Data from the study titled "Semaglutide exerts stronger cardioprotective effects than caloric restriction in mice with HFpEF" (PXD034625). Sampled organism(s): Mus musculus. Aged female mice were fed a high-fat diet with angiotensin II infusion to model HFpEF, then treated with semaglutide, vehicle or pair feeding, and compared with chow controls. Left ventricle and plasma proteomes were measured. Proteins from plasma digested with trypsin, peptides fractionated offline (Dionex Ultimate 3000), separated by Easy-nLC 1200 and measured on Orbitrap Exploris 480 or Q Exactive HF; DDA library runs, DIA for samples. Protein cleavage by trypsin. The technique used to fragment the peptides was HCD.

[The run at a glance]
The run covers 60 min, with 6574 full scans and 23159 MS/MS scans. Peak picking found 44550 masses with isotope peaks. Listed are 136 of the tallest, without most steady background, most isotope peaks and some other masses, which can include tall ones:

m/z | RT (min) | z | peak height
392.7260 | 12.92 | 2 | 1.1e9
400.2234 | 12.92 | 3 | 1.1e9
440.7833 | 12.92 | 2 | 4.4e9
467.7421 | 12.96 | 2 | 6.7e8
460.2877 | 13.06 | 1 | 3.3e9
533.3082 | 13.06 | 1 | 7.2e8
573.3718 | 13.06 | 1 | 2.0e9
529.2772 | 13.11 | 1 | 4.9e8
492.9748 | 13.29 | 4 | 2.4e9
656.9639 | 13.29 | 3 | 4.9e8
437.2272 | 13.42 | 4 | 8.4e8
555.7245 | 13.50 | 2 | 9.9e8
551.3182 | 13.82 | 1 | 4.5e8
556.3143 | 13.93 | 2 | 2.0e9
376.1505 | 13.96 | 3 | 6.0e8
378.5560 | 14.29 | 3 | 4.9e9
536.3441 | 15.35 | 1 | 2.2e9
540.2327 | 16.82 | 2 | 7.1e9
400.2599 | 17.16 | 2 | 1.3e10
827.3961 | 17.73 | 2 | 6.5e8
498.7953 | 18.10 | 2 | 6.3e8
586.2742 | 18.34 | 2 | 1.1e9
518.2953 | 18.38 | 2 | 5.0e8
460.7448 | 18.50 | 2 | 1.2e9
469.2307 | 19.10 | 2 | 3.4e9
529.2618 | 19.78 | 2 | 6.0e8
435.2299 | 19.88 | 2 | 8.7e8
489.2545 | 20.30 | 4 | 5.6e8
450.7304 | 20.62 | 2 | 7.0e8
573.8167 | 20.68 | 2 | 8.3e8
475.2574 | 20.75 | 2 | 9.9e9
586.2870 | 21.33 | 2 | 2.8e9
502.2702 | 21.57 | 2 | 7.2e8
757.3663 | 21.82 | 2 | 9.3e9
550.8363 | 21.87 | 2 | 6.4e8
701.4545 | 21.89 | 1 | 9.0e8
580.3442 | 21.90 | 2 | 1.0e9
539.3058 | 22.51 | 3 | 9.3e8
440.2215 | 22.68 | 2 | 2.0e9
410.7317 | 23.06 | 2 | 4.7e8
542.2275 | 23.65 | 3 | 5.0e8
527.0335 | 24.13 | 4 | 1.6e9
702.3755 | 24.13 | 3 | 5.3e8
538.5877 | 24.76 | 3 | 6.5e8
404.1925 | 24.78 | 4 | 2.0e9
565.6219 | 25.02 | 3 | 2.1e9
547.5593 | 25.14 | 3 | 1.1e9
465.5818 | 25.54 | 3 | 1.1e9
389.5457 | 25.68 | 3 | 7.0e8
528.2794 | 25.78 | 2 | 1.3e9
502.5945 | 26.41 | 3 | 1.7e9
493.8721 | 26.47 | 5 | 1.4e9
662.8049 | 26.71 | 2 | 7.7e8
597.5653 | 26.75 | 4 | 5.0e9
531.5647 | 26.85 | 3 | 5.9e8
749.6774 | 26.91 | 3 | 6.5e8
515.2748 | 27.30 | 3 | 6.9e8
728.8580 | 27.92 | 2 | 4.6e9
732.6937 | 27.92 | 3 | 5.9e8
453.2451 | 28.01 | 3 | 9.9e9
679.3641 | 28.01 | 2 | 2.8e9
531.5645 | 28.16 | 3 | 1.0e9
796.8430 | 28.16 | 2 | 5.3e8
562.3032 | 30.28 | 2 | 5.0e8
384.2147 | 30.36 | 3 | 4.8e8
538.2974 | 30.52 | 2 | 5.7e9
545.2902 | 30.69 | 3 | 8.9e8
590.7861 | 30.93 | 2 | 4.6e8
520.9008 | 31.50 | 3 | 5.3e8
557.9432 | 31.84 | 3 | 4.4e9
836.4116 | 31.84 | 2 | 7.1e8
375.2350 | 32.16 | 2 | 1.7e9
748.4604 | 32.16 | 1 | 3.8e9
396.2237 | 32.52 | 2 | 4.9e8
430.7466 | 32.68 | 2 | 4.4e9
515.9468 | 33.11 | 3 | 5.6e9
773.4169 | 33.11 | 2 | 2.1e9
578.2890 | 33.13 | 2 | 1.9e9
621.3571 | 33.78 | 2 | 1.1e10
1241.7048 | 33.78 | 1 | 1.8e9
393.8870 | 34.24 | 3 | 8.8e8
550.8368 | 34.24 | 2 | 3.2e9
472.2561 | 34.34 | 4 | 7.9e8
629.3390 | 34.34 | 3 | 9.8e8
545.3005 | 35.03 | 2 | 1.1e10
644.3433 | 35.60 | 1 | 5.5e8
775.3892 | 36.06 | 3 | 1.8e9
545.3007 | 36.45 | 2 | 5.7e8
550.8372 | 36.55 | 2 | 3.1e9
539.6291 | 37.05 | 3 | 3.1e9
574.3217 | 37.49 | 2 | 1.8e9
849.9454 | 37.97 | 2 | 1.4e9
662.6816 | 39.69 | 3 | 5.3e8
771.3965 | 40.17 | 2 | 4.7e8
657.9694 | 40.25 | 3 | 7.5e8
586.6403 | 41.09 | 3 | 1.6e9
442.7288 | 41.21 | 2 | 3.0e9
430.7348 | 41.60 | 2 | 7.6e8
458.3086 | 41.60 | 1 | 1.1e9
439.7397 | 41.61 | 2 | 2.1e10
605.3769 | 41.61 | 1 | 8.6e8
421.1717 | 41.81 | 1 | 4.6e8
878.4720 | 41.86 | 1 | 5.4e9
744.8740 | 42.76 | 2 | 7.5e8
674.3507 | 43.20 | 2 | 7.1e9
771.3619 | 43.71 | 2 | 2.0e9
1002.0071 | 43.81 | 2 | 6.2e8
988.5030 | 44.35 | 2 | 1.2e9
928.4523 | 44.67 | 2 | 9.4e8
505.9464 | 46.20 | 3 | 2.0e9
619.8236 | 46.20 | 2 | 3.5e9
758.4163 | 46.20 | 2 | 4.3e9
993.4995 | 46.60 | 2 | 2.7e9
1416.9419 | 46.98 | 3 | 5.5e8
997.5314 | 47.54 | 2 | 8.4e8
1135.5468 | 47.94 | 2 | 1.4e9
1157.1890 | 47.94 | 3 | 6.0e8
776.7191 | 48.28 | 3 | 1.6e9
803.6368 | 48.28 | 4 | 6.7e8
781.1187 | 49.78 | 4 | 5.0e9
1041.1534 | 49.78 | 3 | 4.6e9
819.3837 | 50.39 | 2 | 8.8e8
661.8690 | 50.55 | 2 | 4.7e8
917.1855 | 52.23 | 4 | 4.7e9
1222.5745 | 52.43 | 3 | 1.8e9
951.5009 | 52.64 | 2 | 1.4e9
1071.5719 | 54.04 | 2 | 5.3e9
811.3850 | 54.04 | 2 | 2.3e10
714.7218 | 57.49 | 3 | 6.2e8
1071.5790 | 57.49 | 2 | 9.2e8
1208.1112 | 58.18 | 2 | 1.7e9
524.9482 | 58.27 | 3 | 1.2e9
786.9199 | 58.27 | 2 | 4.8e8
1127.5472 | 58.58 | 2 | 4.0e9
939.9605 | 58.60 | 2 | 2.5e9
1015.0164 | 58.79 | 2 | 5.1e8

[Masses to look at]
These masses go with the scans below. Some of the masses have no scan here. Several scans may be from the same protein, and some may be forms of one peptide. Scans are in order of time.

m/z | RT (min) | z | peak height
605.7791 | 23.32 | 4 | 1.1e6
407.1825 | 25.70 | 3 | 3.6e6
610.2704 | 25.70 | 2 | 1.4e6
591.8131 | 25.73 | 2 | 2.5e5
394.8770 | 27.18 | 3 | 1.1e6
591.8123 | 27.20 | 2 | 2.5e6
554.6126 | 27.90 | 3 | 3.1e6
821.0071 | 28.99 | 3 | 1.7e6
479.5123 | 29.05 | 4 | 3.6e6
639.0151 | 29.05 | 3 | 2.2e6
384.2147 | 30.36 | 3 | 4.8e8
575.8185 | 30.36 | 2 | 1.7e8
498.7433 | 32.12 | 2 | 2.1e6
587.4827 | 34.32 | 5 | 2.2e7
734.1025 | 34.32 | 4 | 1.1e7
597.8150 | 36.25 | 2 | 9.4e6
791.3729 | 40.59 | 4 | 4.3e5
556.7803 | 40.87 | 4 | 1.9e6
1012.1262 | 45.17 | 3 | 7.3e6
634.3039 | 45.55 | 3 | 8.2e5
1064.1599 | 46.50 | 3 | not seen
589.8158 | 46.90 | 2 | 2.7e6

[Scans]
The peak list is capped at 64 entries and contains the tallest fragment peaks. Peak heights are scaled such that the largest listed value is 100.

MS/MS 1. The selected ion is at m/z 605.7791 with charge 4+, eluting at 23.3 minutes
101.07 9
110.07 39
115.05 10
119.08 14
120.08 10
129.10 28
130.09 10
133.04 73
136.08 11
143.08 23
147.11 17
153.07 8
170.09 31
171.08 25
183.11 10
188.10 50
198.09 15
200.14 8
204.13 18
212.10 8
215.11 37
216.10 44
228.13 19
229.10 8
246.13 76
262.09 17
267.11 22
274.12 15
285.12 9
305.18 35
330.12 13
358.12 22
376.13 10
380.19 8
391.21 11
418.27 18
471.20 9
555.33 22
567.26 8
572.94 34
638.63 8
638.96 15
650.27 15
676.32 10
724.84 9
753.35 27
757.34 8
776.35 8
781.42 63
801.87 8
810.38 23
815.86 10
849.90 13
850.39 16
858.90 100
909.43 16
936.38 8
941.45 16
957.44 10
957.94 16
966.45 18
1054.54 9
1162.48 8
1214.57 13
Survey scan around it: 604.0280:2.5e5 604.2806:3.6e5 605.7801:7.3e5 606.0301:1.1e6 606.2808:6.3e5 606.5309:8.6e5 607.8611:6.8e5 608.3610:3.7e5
Marked peaks: y1 at 147.11 | y2 at 204.13 | y3 at 305.18 | y4 at 418.27 | y5 at 555.33 | y7 at 781.42 | y7^2 at 391.21 | y8 at 941.45 | y9 at 1054.54 | y10 at 1214.57 | y11^2 at 676.32 | y12^2 at 724.84 | y13^2 at 753.35 | y14^2 at 810.38 | y15^2 at 858.90 | y15^3 at 572.94 | y16^2 at 909.43 | y17^2 at 966.45 | b2 at 115.05 | b3 at 216.10 | b4 at 376.13 | y1-H2O at 129.10 | y1-NH3 at 130.09 | y14-NH3^2 at 801.87 | y15-H2O^2 at 849.90 | y15-NH3^2 at 850.39 | y17-H2O^2 at 957.44 | y17-NH3^2 at 957.94 | b3-H2O at 198.09 | b4-H2O at 358.12 | b5-H2O at 471.20 | a3 at 188.10 | internal IN-CO at 200.14 | internal PN at 212.10 | internal IN at 228.13 | internal C(cam)I-CO at 246.13 | internal TC(cam) at 262.09 | internal EH at 267.11 | internal C(cam)I at 274.12 | internal EHL at 380.19 | immonium H at 110.07 | immonium C(cam) at 133.04
Rank 1: GGTC(cam)INTPNGPHC(cam)LC(cam)PEHLTGK - confident, 99%
Protein: Coagulation factor XII (F12, Q80YC5)

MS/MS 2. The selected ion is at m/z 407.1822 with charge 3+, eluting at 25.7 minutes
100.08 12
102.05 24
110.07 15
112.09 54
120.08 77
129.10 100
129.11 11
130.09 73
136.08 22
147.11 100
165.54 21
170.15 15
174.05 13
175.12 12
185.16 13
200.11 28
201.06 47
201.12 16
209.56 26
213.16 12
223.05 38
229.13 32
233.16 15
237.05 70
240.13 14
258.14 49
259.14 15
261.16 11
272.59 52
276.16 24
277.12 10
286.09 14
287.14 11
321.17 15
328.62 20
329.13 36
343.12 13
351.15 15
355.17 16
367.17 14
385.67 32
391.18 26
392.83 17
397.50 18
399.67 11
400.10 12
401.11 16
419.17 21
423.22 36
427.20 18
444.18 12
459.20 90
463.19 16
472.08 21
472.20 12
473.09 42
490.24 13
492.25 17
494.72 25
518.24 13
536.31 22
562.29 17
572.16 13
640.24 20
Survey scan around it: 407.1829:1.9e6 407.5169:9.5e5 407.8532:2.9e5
Marked peaks: y1 at 147.11 | y2 at 276.16 | y3 at 423.22 | y4 at 536.31 | b3 at 472.08 | y1-H2O at 129.10 | y1-NH3 at 130.09 | y2-H2O at 258.14 | immonium E at 102.05 | immonium R-NH3 at 112.09 | immonium F at 120.08 | immonium R at 129.11
Rank 1: M(ox)RDVILFEK with an iron(III) ion in place of three protons (+52.911 Da) (unlocalised) - fairly confident, 90%
Protein: Plasminogen (Plg, P20918)

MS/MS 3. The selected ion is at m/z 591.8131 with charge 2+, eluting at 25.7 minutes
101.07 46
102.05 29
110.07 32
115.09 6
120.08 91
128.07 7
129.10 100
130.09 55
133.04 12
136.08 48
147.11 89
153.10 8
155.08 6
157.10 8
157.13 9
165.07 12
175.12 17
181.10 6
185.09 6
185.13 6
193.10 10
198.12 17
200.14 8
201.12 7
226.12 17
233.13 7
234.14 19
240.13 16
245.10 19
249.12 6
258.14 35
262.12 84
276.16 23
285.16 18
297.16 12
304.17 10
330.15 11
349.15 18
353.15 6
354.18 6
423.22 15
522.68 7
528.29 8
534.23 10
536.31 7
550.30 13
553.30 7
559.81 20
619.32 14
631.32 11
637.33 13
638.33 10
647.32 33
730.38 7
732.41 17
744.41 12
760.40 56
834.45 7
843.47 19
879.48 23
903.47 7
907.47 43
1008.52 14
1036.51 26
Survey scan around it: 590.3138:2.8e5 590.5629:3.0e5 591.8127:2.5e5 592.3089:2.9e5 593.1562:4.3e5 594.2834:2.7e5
Against scan 2, this peptide measures about 36.91 Da lighter. The peaks in common include that scan's y1, y2, y3 and y4.
Marked peaks: y1 at 147.11 | y2 at 276.16 | y3 at 423.22 | y4 at 536.31 | b4 at 534.23 | b5 at 647.32 | b6 at 760.40 | b7 at 907.47 | b8 at 1036.51 | y1-H2O at 129.10 | y1-NH3 at 130.09 | y2-H2O at 258.14 | a5 at 619.32 | a6 at 732.41 | a7 at 879.48 | a8 at 1008.52 | immonium E at 102.05 | immonium F at 120.08
Rank 1: M(diox)RDVILFEK - fairly confident, 85%
Protein: Plasminogen (Plg, P20918)

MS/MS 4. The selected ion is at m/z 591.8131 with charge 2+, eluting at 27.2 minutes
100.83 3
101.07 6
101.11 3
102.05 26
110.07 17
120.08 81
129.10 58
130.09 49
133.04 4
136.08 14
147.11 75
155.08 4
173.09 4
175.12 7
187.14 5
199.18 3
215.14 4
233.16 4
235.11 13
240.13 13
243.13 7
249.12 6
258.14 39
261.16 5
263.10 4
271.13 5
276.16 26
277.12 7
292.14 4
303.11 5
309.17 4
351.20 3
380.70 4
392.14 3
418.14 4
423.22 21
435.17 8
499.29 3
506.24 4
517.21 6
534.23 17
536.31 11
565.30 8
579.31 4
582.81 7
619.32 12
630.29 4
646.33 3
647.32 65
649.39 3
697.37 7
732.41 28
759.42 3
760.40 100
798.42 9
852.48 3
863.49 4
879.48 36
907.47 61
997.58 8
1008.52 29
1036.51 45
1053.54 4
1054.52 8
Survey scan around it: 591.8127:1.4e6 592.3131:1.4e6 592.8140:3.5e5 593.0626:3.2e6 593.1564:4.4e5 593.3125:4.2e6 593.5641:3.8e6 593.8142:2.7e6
The same precursor as scan 3, but 2 min later. Recurring here: scan 3's b5, b6, b7, b8, y1, y2, y3 and y4.
Marked peaks: y1 at 147.11 | y2 at 276.16 | y3 at 423.22 | y4 at 536.31 | y5 at 649.39 | y7 at 863.49 | b3 at 435.17 | b4 at 534.23 | b5 at 647.32 | b6 at 760.40 | b6^2 at 380.70 | b7 at 907.47 | b8 at 1036.51 | y1-H2O at 129.10 | y1-NH3 at 130.09 | y2-H2O at 258.14 | b2-NH3 at 303.11 | b3-NH3 at 418.14 | b4-NH3 at 517.21 | b5-NH3 at 630.29 | a2 at 292.14 | a4 at 506.24 | a5 at 619.32 | a6 at 732.41 | a7 at 879.48 | a8 at 1008.52 | precursor-H2O^2 at 582.81 | internal LF-CO at 233.16 | internal FE-CO at 249.12 | internal LF at 261.16 | internal FE at 277.12 | immonium K at 101.11 | immonium E at 102.05 | immonium F at 120.08
Rank 1: M(diox)RDVILFEK - fairly confident, 85%
Protein: Plasminogen (Plg, P20918)

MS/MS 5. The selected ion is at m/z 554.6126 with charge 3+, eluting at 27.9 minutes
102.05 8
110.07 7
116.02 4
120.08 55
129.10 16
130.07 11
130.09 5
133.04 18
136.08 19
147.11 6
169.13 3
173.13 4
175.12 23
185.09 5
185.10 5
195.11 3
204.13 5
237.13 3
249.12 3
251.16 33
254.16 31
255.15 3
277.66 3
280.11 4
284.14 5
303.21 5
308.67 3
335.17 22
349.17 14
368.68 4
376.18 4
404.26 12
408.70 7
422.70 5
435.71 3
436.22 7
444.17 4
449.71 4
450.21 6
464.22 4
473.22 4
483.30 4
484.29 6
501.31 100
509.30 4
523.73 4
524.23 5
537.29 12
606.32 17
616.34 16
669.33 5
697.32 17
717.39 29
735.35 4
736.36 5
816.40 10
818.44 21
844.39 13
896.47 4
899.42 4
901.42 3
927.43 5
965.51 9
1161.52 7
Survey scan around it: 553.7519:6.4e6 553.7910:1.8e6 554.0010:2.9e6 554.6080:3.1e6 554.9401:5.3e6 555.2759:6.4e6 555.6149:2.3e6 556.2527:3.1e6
Marked peaks: y1 at 175.12 | y2 at 303.21 | y3 at 404.26 | y4 at 501.31 | y4^2 at 251.16 | y5 at 616.34 | y5^2 at 308.67 | y6 at 717.39 | y7 at 818.44 | y8 at 965.51 | b2 at 254.16 | b4 at 537.29 | b5 at 697.32 | b5^2 at 349.17 | b6 at 844.39 | b6^2 at 422.70 | b7^2 at 473.22 | b9 at 1161.52 | y4-H2O at 483.30 | y4-NH3 at 484.29 | b2-NH3 at 237.13 | b7-H2O at 927.43 | b7-H2O^2 at 464.22 | b12-H2O^2 at 735.35 | a4 at 509.30 | a5 at 669.33 | a6 at 816.40 | internal FT at 249.12 | internal PW at 284.14 | internal PWC(cam) at 444.17 | immonium F at 120.08 | immonium C(cam) at 133.04
Rank 1: PRPWC(cam)FTTDPTKR - confident, 99%
Protein: Plasminogen (Plg, P20918)

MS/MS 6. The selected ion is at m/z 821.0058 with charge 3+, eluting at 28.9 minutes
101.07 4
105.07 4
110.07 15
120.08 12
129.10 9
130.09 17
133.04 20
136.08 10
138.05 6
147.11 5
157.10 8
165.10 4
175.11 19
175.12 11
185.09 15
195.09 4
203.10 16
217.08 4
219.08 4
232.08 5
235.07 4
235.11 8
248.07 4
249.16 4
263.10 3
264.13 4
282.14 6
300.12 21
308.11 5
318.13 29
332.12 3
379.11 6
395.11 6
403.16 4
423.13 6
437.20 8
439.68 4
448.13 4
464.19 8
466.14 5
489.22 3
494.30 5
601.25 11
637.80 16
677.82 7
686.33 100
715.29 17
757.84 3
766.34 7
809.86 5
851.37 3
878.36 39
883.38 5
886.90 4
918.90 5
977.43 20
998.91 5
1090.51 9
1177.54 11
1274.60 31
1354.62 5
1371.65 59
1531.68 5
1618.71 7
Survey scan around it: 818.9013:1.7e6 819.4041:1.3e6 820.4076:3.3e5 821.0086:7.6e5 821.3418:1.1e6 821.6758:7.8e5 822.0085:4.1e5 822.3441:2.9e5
Marked peaks: y1 at 175.12 | y3 at 464.19 | y4 at 601.25 | y5 at 715.29 | y6 at 878.36 | y6^2 at 439.68 | y7 at 977.43 | y7^2 at 489.22 | y8 at 1090.51 | y9 at 1177.54 | y10 at 1274.60 | y10^2 at 637.80 | y11 at 1371.65 | y11^2 at 686.33 | y12 at 1531.68 | y12^2 at 766.34 | y13 at 1618.71 | y13^2 at 809.86 | y14^2 at 883.38 | y15^2 at 918.90 | y16^2 at 998.91 | b2 at 203.10 | b3 at 318.13 | y11-NH3 at 1354.62 | y11-NH3^2 at 677.82 | y12-NH3^2 at 757.84 | y14-CH4SO^2 at 851.37 | y15-CH4SO^2 at 886.90 | b2-H2O at 185.09 | b3-H2O at 300.12 | a2 at 175.11 | internal TD at 217.08 | internal AM(ox) at 219.08 | internal C(cam)A at 232.08 | internal M(ox)S at 235.07 | internal DF-CO at 235.11 | internal SC(cam) at 248.07 | internal DF at 263.10 | internal PPS-H2O at 264.13 | internal PPS at 282.14 | internal FC(cam) at 308.11 | internal C(cam)AM(ox) at 379.11 | internal M(ox)SC(cam) at 395.11 | internal DFC(cam) at 423.13 | internal C(cam)AM(ox)S at 466.14 | internal PPSLV at 494.30 | immonium H at 110.07 | immonium F at 120.08 | immonium C(cam) at 133.04 | immonium Y at 136.08
Rank 1: TTDFC(cam)AM(ox)SC(cam)PPSLVYNHC(cam)ER - confident, 99%
Protein: von Willebrand factor (Vwf, Q8CIZ8)

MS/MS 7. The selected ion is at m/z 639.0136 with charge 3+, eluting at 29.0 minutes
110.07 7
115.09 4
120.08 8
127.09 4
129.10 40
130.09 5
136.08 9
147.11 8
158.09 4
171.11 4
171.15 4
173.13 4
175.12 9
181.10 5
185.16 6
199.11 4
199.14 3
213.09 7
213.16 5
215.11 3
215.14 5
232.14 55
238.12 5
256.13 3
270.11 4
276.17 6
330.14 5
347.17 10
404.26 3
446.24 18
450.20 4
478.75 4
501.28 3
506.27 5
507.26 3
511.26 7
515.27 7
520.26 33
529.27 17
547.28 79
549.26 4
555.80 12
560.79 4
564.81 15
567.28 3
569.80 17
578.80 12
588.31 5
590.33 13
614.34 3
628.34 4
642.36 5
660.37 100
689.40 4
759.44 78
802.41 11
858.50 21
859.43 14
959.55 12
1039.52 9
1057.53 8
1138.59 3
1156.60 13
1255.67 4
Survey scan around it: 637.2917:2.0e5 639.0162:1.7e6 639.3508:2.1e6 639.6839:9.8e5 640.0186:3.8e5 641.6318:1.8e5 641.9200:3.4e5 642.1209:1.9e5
Marked peaks: y1 at 175.12 | y2 at 232.14 | y3 at 347.17 | y4 at 446.24 | y5 at 547.28 | y6 at 660.37 | y7 at 759.44 | y8 at 858.50 | y9 at 959.55 | b2 at 276.17 | b3 at 404.26 | b5 at 590.33 | b7 at 802.41 | b8 at 859.43 | b9^2 at 478.75 | b10 at 1057.53 | b10^2 at 529.27 | b11 at 1156.60 | b11^2 at 578.80 | b12 at 1255.67 | b12^2 at 628.34 | y1-NH3 at 158.09 | y2-NH3 at 215.11 | y3-NH3 at 330.14 | y6-H2O at 642.36 | b4-H2O at 501.28 | b10-H2O at 1039.52 | b10-H2O^2 at 520.26 | b11-H2O at 1138.59 | b11-H2O^2 at 569.80 | internal PT-CO at 171.11 | internal VV-CO at 171.15 | internal PT-H2O at 181.10 | internal VL-CO at 185.16 | internal PT at 199.11 | internal VV at 199.14 | internal PD at 213.09 | internal VL at 213.16 | internal LT at 215.14 | internal GPT-H2O at 238.12 | internal GPT at 256.13 | internal PDG at 270.11 | internal PDGPTV at 567.28 | immonium F at 120.08
Rank 1: KFKDAPDGPTVVLTVDGR - confident, 99%
Protein: Coagulation factor XII (F12, Q80YC5)

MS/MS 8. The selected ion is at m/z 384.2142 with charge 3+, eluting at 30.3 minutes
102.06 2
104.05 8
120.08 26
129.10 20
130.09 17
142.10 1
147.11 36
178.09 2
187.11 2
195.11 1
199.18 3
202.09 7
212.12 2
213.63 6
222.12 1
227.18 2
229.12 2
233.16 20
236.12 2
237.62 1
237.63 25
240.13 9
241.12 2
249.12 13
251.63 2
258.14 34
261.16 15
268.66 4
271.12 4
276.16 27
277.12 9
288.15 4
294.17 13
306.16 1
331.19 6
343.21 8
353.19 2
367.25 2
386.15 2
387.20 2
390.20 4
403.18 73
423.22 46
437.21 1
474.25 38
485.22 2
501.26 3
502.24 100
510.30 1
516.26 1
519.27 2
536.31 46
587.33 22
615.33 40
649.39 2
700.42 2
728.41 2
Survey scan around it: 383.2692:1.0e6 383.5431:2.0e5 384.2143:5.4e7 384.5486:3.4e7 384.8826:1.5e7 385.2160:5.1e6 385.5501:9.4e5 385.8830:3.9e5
Against scan 3, this peptide measures about 31.99 Da lighter. Shared peaks include that scan's y1, y2, y3 and y4. Moved by the same mass: scan 3's b4 to 502.24, b5 to 615.33, b6 to 728.41.
Marked peaks: y1 at 147.11 | y2 at 276.16 | y3 at 423.22 | y3^2 at 212.12 | y4 at 536.31 | y4^2 at 268.66 | y5 at 649.39 | y8^2 at 510.30 | b2 at 288.15 | b3 at 403.18 | b3^2 at 202.09 | b4 at 502.24 | b4^2 at 251.63 | b5 at 615.33 | b6 at 728.41 | y1-H2O at 129.10 | y1-NH3 at 130.09 | y2-H2O at 258.14 | b2-NH3 at 271.12 | b3-NH3 at 386.15 | b4-NH3 at 485.22 | a4 at 474.25 | a5 at 587.33 | a6 at 700.42 | internal IL-CO at 199.18 | internal IL at 227.18 | internal LF-CO at 233.16 | internal FE-CO at 249.12 | internal LF at 261.16 | internal FE at 277.12 | internal LFE at 390.20 | immonium E at 102.06 | immonium M at 104.05 | immonium F at 120.08
Rank 1: MRDVILFEK - confident, 99%
Protein: Plasminogen (Plg, P20918)

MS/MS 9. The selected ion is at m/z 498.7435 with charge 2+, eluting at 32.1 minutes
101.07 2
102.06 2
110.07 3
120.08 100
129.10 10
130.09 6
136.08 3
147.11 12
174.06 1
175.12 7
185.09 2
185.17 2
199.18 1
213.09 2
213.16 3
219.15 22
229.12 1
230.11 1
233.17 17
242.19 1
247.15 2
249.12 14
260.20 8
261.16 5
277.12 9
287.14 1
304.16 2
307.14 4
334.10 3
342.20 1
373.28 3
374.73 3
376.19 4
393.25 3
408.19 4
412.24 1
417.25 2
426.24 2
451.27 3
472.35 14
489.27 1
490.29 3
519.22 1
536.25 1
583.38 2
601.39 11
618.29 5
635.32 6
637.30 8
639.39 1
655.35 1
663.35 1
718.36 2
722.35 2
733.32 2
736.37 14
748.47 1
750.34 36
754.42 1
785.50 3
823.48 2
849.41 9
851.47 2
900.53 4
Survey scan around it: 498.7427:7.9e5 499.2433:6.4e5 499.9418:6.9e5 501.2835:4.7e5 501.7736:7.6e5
Marked peaks: y1 at 175.12 | y2 at 304.16 | y3 at 417.25 | y4 at 635.32 | y5 at 750.34 | y6 at 849.41 | b2 at 247.15 | y2-NH3 at 287.14 | y4-NH3 at 618.29 | y5-NH3 at 733.32 | a2 at 219.15 | internal DW(diox) at 334.10 | immonium E at 102.06 | immonium F at 120.08
Rank 1: FVDW(diox)IER - fairly confident, 90%
Protein: Plasminogen (Plg, P20918)

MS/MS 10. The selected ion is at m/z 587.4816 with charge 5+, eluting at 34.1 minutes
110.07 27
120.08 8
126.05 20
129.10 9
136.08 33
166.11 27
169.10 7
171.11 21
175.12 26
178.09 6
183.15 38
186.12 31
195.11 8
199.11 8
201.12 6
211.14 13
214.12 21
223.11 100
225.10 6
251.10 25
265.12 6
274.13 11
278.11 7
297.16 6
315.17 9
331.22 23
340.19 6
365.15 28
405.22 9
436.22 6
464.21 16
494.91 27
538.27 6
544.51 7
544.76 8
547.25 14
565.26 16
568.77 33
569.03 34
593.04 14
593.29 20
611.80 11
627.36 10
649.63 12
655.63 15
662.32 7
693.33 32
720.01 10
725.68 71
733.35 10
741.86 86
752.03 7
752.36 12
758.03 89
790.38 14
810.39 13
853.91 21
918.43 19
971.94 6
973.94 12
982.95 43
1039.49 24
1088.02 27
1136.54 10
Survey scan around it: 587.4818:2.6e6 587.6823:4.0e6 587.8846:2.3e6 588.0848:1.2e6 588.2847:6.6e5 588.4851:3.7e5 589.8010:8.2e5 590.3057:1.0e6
Marked peaks: y1 at 175.12 | y2 at 331.22 | y2^2 at 166.11 | y6^2 at 405.22 | y8^2 at 538.27 | y9^2 at 611.80 | y10^2 at 693.33 | y11^2 at 741.86 | y11^3 at 494.91 | y12^2 at 810.39 | y13^2 at 853.91 | y14^2 at 918.43 | y15^2 at 982.95 | y15^3 at 655.63 | y16^2 at 1039.49 | y17^2 at 1088.02 | y17^3 at 725.68 | y18^2 at 1136.54 | y18^3 at 758.03 | y19^3 at 790.38 | b2 at 251.10 | b3 at 365.15 | b4 at 464.21 | b5 at 565.26 | b6 at 662.32 | y11-NH3^2 at 733.35 | y15-H2O^2 at 973.94 | b5-H2O at 547.25 | a2 at 223.11 | a4 at 436.22 | internal TP-CO at 171.11 | internal PI-CO at 183.15 | internal NV-CO at 186.12 | internal PP at 195.11 | internal TP at 199.11 | internal VT at 201.12 | internal PI at 211.14 | internal NV at 214.12 | internal SH at 225.10 | internal YN at 278.11 | internal NVT-H2O at 297.16 | internal NVT at 315.17 | internal PIE at 340.19 | immonium H at 110.07 | immonium F at 120.08 | immonium Y at 136.08
Rank 1: SYNVTPPPIEESHPYFHEIYSDRR - confident, 99%
Protein: Bisphosphoglycerate mutase (Bpgm, P15327)

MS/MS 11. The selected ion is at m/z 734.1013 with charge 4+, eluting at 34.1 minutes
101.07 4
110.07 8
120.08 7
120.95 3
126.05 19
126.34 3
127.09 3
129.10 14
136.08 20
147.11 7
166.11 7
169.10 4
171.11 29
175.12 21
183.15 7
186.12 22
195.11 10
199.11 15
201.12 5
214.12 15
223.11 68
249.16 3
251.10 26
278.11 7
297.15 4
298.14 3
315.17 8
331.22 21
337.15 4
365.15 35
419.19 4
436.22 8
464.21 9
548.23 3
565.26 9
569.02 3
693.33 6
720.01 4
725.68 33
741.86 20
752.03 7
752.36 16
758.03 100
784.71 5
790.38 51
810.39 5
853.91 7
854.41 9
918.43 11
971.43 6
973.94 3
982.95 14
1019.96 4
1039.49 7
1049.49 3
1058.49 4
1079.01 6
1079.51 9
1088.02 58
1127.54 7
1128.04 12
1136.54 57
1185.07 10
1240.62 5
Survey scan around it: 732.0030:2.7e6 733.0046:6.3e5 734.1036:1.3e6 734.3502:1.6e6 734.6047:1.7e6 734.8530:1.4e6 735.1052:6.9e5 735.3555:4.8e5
Same neutral mass as scan 10, in a different charge state and at about the same time. The peaks in common include that scan's y14^2, y15^2, y16^2, y17^2, y17^3, y18^2, y18^3 and y19^3.
Marked peaks: y1 at 175.12 | y2 at 331.22 | y2^2 at 166.11 | y10^2 at 693.33 | y11^2 at 741.86 | y12^2 at 810.39 | y13^2 at 853.91 | y14^2 at 918.43 | y15^2 at 982.95 | y16^2 at 1039.49 | y17^2 at 1088.02 | y17^3 at 725.68 | y18^2 at 1136.54 | y18^3 at 758.03 | y19^2 at 1185.07 | y19^3 at 790.38 | b2 at 251.10 | b3 at 365.15 | b4 at 464.21 | b5 at 565.26 | y8-NH3 at 1058.49 | y15-H2O^2 at 973.94 | y17-H2O^2 at 1079.01 | y17-NH3^2 at 1079.51 | y18-H2O^2 at 1127.54 | y18-NH3^2 at 1128.04 | b5-NH3 at 548.23 | a2 at 223.11 | a3 at 337.15 | a4 at 436.22 | internal TP-CO at 171.11 | internal NV-CO at 186.12 | internal PP at 195.11 | internal TP at 199.11 | internal VT at 201.12 | internal NV at 214.12 | internal YN at 278.11 | internal NVT-H2O at 297.15 | internal NVT at 315.17 | immonium H at 110.07 | immonium F at 120.08 | immonium Y at 136.08 | y13^2+i at 854.41
Rank 1: SYNVTPPPIEESHPYFHEIYSDRR - confident, 99%
Protein: Bisphosphoglycerate mutase (Bpgm, P15327)

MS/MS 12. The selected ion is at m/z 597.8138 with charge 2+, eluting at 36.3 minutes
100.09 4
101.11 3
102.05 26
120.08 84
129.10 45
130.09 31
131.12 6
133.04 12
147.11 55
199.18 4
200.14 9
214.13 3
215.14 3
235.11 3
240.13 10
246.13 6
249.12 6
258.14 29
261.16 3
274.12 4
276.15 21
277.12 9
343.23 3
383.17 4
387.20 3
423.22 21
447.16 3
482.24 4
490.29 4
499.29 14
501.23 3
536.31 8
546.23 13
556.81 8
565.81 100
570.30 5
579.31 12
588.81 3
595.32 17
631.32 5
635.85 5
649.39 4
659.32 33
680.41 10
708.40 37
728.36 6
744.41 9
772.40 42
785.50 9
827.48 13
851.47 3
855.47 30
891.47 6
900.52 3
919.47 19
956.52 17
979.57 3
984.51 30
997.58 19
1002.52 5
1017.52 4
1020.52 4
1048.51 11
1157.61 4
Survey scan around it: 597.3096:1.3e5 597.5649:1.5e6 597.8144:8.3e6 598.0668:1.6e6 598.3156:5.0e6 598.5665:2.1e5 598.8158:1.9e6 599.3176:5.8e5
Marked peaks: y1 at 147.11 | y2 at 276.15 | y3 at 423.22 | y4 at 536.31 | y5 at 649.39 | b3 at 447.16 | b4 at 546.23 | b5 at 659.32 | b6 at 772.40 | b7 at 919.47 | b8 at 1048.51 | y1-H2O at 129.10 | y1-NH3 at 130.09 | y2-H2O at 258.14 | b3-CH4SO at 383.17 | b4-CH4SO at 482.24 | b5-CH4SO at 595.32 | b6-CH4SO at 708.40 | b7-CH4SO at 855.47 | b8-CH4SO at 984.51 | a5 at 631.32 | a6 at 744.41 | a7 at 891.47 | a8 at 1020.52 | precursor-CH4SO^2 at 565.81 | precursor-H2O^2 at 588.81 | internal FE-CO at 249.12 | internal LF at 261.16 | internal FE at 277.12 | immonium K at 101.11 | immonium E at 102.05 | immonium F at 120.08
Rank 1: (fo)-M(ox)RDVILFEK - doubtful, 35%
Protein: Plasminogen (Plg, P20918), if the peptide is right

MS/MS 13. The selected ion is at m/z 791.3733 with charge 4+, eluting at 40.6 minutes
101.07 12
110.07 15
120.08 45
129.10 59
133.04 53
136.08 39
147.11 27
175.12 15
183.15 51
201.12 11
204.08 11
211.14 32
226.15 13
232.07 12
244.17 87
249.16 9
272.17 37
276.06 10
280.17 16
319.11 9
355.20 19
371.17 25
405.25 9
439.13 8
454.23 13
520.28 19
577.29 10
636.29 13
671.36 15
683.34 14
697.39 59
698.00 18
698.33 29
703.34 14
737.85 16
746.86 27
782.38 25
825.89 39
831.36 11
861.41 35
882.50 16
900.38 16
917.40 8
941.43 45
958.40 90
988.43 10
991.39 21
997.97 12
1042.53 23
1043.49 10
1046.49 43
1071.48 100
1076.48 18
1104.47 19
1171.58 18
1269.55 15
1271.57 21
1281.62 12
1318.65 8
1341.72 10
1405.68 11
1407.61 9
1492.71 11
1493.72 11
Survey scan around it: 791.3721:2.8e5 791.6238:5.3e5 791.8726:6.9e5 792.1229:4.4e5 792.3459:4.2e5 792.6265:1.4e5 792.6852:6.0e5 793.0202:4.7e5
Marked peaks: y1 at 147.11 | y2 at 244.17 | y6 at 697.39 | y8 at 882.50 | y9 at 1042.53 | y10 at 1171.58 | y11 at 1318.65 | y12 at 1405.68 | y12^2 at 703.34 | y13 at 1492.71 | y13^2 at 746.86 | y14^2 at 782.38 | y15^2 at 825.89 | y16^2 at 861.41 | y17^2 at 941.43 | y18^2 at 997.97 | y19^2 at 1046.49 | y19^3 at 698.00 | b3 at 405.25 | b4 at 520.28 | b5 at 683.34 | b7 at 958.40 | b8 at 1071.48 | b10 at 1281.62 | y1-H2O at 129.10 | y2-H2O at 226.15 | y3-H2O at 355.20 | y13-H2O^2 at 737.85 | a8 at 1043.49 | internal IP-CO at 183.15 | internal C(cam)A-CO at 204.08 | internal IP at 211.14 | internal C(cam)A at 232.07 | internal C(cam)D at 276.06 | internal C(cam)AS at 319.11 | internal PLC(cam) at 371.17 | internal DYC(cam) at 439.13 | internal PQVE at 454.23 | immonium Q at 101.07 | immonium F at 120.08 | immonium C(cam) at 133.04 | immonium Y at 136.08 | y19^3+i at 698.33 | y13+i at 1493.72
Rank 1: KLYDYC(cam)DIPLC(cam)ASASSFEC(cam)GKPQVEPK - confident, 99%
Protein: Plasminogen (Plg, P20918)

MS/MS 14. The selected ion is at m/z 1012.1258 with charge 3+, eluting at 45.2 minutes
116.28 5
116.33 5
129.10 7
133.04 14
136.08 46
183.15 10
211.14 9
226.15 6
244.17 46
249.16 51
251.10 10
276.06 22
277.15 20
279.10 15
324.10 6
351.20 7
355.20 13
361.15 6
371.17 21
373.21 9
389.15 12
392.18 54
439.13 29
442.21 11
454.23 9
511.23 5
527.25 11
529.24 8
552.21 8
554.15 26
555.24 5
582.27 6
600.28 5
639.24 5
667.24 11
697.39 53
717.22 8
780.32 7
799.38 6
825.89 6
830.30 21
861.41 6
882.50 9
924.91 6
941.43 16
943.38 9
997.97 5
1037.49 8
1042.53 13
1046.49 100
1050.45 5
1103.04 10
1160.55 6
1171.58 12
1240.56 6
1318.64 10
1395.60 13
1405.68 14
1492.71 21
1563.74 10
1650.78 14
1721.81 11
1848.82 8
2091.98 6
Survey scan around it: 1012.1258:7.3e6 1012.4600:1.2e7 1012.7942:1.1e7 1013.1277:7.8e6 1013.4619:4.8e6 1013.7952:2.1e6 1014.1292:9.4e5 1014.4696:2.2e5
Relative to scan 13, the neutral mass is about 128.11 Da lighter. Recurring here: scan 13's y11, y12, y13, y15^2, y16^2, y17^2, y18^2 and y19^2. Moved by the same mass: that scan's b5 to 555.24 (b4 here), b7 to 830.30 (b6 here), b8 to 943.38 (b7 here).
Marked peaks: y2 at 244.17 | y3 at 373.21 | y6 at 697.39 | y8 at 882.50 | y9 at 1042.53 | y10 at 1171.58 | y11 at 1318.64 | y12 at 1405.68 | y13 at 1492.71 | y14 at 1563.74 | y15 at 1650.78 | y15^2 at 825.89 | y16 at 1721.81 | y16^2 at 861.41 | y17^2 at 941.43 | y18^2 at 997.97 | y19 at 2091.98 | y19^2 at 1046.49 | y20^2 at 1103.04 | y21^2 at 1160.55 | y22^2 at 1240.56 | b2 at 277.15 | b3 at 392.18 | b4 at 555.24 | b6 at 830.30 | b7 at 943.38 | y1-H2O at 129.10 | y2-H2O at 226.15 | y3-H2O at 355.20 | y19-H2O^2 at 1037.49 | a2 at 249.16 | a4 at 527.25 | internal IP-CO at 183.15 | internal IP at 211.14 | internal YD-CO at 251.10 | internal C(cam)D at 276.06 | internal YD at 279.10 | internal YC(cam) at 324.10 | internal PLC(cam) at 371.17 | internal C(cam)DI at 389.15 | internal DYC(cam) at 439.13 | internal PLC(cam)A at 442.21 | internal PQVE at 454.23 | internal PLC(cam)AS at 529.24 | internal YC(cam)DI at 552.21 | internal DYC(cam)D at 554.15 | internal PLC(cam)ASA at 600.28 | immonium C(cam) at 133.04 | immonium Y at 136.08
Rank 1: LYDYC(cam)DIPLC(cam)ASASSFEC(cam)GKPQVEPK - confident, 99%
Protein: Plasminogen (Plg, P20918)

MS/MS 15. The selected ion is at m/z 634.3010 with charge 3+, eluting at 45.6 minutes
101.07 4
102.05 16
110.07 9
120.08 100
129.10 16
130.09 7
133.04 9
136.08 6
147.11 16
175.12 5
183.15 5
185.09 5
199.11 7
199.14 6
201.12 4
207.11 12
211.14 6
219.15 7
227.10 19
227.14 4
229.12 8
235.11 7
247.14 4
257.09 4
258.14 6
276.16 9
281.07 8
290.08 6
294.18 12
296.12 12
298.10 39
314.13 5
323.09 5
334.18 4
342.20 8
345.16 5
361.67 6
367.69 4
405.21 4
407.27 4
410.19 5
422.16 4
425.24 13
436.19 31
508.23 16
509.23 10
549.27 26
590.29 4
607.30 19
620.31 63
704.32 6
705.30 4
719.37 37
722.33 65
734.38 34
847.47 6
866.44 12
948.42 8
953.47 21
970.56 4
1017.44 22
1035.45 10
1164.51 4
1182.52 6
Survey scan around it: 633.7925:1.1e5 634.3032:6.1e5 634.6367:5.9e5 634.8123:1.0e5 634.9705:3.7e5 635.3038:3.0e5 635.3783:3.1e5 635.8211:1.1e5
Marked peaks: y1 at 147.11 | y2 at 276.16 | y3 at 436.19 | y4 at 549.27 | y5 at 620.31 | y6 at 719.37 | y7 at 866.44 | y8 at 953.47 | y10^2 at 590.29 | b2 at 298.10 | b4 at 508.23 | b5 at 607.30 | b6 at 722.33 | b6^2 at 361.67 | b7^2 at 410.19 | b8 at 948.42 | b9 at 1035.45 | b10 at 1182.52 | y1-H2O at 129.10 | y1-NH3 at 130.09 | y2-H2O at 258.14 | b6-H2O at 704.32 | b9-H2O at 1017.44 | b9-H2O^2 at 509.23 | b10-H2O at 1164.51 | a1 at 133.04 | internal PL-CO at 183.15 | internal PE-CO at 199.11 | internal SF-CO at 207.11 | internal PL at 211.14 | internal FV-CO at 219.15 | internal PE at 227.10 | internal SF at 235.11 | internal FV at 247.14 | internal C(cam)E at 290.08 | internal PES-H2O at 296.12 | internal PES at 314.13 | internal SFV at 334.18 | internal ALC(cam) at 345.16 | internal SFVA at 405.21 | internal PLVD at 425.24 | immonium E at 102.05 | immonium H at 110.07 | immonium F at 120.08
Rank 1: C(cam)HPLVDPESFVALC(cam)EK - confident, 99%
Protein: von Willebrand factor (Vwf, Q8CIZ8)

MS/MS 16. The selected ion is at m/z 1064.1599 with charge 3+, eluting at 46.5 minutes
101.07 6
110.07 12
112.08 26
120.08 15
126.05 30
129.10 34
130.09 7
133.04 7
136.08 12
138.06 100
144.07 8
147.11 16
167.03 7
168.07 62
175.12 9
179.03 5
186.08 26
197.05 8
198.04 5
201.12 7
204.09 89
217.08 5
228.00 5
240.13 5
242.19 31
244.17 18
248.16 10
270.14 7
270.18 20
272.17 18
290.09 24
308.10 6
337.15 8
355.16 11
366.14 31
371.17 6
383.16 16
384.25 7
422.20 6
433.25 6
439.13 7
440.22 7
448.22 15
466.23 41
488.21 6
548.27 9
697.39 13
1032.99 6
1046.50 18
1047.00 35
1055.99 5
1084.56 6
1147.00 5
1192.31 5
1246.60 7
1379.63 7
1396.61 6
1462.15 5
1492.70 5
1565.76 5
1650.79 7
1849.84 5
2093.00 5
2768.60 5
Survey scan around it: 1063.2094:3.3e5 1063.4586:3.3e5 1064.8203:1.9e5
Marked peaks: y1 at 147.11 | y2 at 244.17 | y6 at 697.39 | y13 at 1492.70 | y15 at 1650.79 | y19^2 at 1046.50 | b2 at 270.18 | b3 at 433.25 | b4 at 548.27 | y1-NH3 at 130.09 | a1 at 129.10 | a2 at 242.19 | internal PLC(cam) at 371.17 | internal DYC(cam) at 439.13 | immonium Q at 101.07 | immonium F at 120.08 | immonium C(cam) at 133.04 | immonium Y at 136.08 | y19^2+i at 1047.00
Rank 1: K(fo)LYDYC(cam)DIPLC(cam)ASASSFEC(cam)GKPQVEPK - tentative, 40%
Protein: Plasminogen (Plg, P20918), if the peptide is right

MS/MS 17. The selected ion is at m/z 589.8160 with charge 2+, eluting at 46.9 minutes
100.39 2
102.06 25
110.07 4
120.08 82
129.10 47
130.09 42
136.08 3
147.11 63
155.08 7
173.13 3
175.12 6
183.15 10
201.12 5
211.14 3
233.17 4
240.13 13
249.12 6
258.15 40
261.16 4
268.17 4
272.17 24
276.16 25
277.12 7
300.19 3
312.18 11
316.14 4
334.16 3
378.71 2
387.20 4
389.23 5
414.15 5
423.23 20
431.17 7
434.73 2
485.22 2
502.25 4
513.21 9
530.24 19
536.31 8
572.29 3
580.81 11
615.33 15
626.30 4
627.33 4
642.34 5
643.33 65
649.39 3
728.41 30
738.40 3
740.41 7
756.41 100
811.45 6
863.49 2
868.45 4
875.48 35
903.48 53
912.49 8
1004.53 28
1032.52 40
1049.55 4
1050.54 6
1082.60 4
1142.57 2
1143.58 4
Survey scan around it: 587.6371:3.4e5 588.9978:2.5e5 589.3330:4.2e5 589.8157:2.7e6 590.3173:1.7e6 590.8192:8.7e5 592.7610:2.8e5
Against scan 8, this peptide measures about 28.00 Da heavier. Shared peaks include that scan's y1, y2, y3, y4 and y5. Shifted by that mass: that scan's b2 to 316.14, b3 to 431.17, b4 to 530.24, b5 to 643.33, b6 to 756.41.
Marked peaks: y1 at 147.11 | y2 at 276.16 | y3 at 423.23 | y4 at 536.31 | y5 at 649.39 | y7 at 863.49 | b2 at 316.14 | b3 at 431.17 | b4 at 530.24 | b5 at 643.33 | b6 at 756.41 | b6^2 at 378.71 | b7 at 903.48 | b8 at 1032.52 | y1-H2O at 129.10 | y1-NH3 at 130.09 | y2-H2O at 258.15 | b3-NH3 at 414.15 | b4-NH3 at 513.21 | b5-NH3 at 626.30 | b6-H2O at 738.40 | a4 at 502.25 | a5 at 615.33 | a6 at 728.41 | a7 at 875.48 | a8 at 1004.53 | precursor-H2O^2 at 580.81 | internal LF-CO at 233.17 | internal FE-CO at 249.12 | internal LF at 261.16 | internal FE at 277.12 | immonium E at 102.06 | immonium F at 120.08
Rank 1: (fo)-MRDVILFEK - leaning, 80%
Protein: Plasminogen (Plg, P20918), if the peptide is right

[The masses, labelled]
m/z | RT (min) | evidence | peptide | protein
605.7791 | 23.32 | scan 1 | GGTC(cam)INTPNGPHC(cam)LC(cam)PEHLTGK | F12
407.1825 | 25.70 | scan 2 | M(ox)RDVILFEK with an iron(III) ion in place of three protons (+52.911 Da); the site is not settled | Plg
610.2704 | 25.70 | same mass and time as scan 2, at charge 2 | M(ox)RDVILFEK, carrying an iron(III) ion in place of three protons (+52.911 Da) at an undetermined site | Plg
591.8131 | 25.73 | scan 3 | M(diox)RDVILFEK | Plg
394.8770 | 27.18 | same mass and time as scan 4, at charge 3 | M(diox)RDVILFEK | Plg
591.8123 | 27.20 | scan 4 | M(diox)RDVILFEK | Plg
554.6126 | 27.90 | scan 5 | PRPWC(cam)FTTDPTKR | Plg
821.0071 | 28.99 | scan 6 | TTDFC(cam)AM(ox)SC(cam)PPSLVYNHC(cam)ER | Vwf
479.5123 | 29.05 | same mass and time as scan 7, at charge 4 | KFKDAPDGPTVVLTVDGR | F12
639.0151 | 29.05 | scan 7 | KFKDAPDGPTVVLTVDGR | F12
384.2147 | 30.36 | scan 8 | MRDVILFEK | Plg
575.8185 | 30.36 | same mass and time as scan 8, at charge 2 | MRDVILFEK | Plg
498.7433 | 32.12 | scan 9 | FVDW(diox)IER | Plg
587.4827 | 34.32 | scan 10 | SYNVTPPPIEESHPYFHEIYSDRR | Bpgm
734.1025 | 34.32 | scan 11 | SYNVTPPPIEESHPYFHEIYSDRR | Bpgm
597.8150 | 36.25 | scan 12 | (fo)-M(ox)RDVILFEK (only a guess) | Plg, if the peptide is right
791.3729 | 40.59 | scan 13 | KLYDYC(cam)DIPLC(cam)ASASSFEC(cam)GKPQVEPK | Plg
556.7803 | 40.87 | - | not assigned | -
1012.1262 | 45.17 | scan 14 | LYDYC(cam)DIPLC(cam)ASASSFEC(cam)GKPQVEPK | Plg
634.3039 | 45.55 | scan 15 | C(cam)HPLVDPESFVALC(cam)EK | Vwf
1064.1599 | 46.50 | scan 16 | K(fo)LYDYC(cam)DIPLC(cam)ASASSFEC(cam)GKPQVEPK (only a guess) | Plg, if the peptide is right
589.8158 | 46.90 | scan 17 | (fo)-MRDVILFEK (uncertain) | Plg, if the peptide is right

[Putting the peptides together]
- Scans 1 and 7: 2 peptides of Coagulation factor XII (F12, Q80YC5). These scans cover residues 28-45 and 107-128 of its 597 residues.
- Scans 2, 3, 4, 5, 8, 9, 13 and 14: 5 peptides of Plasminogen (Plg, P20918). These scans cover residues 88-96, 241-253, 550-576 and 801-807 of its 812 residues. Scans 12, 16 and 17 may belong here too.
- Scans 6 and 15: 2 peptides of von Willebrand factor (Vwf, Q8CIZ8). These scans cover residues 237-252 and 2195-2214 of its 2813 residues.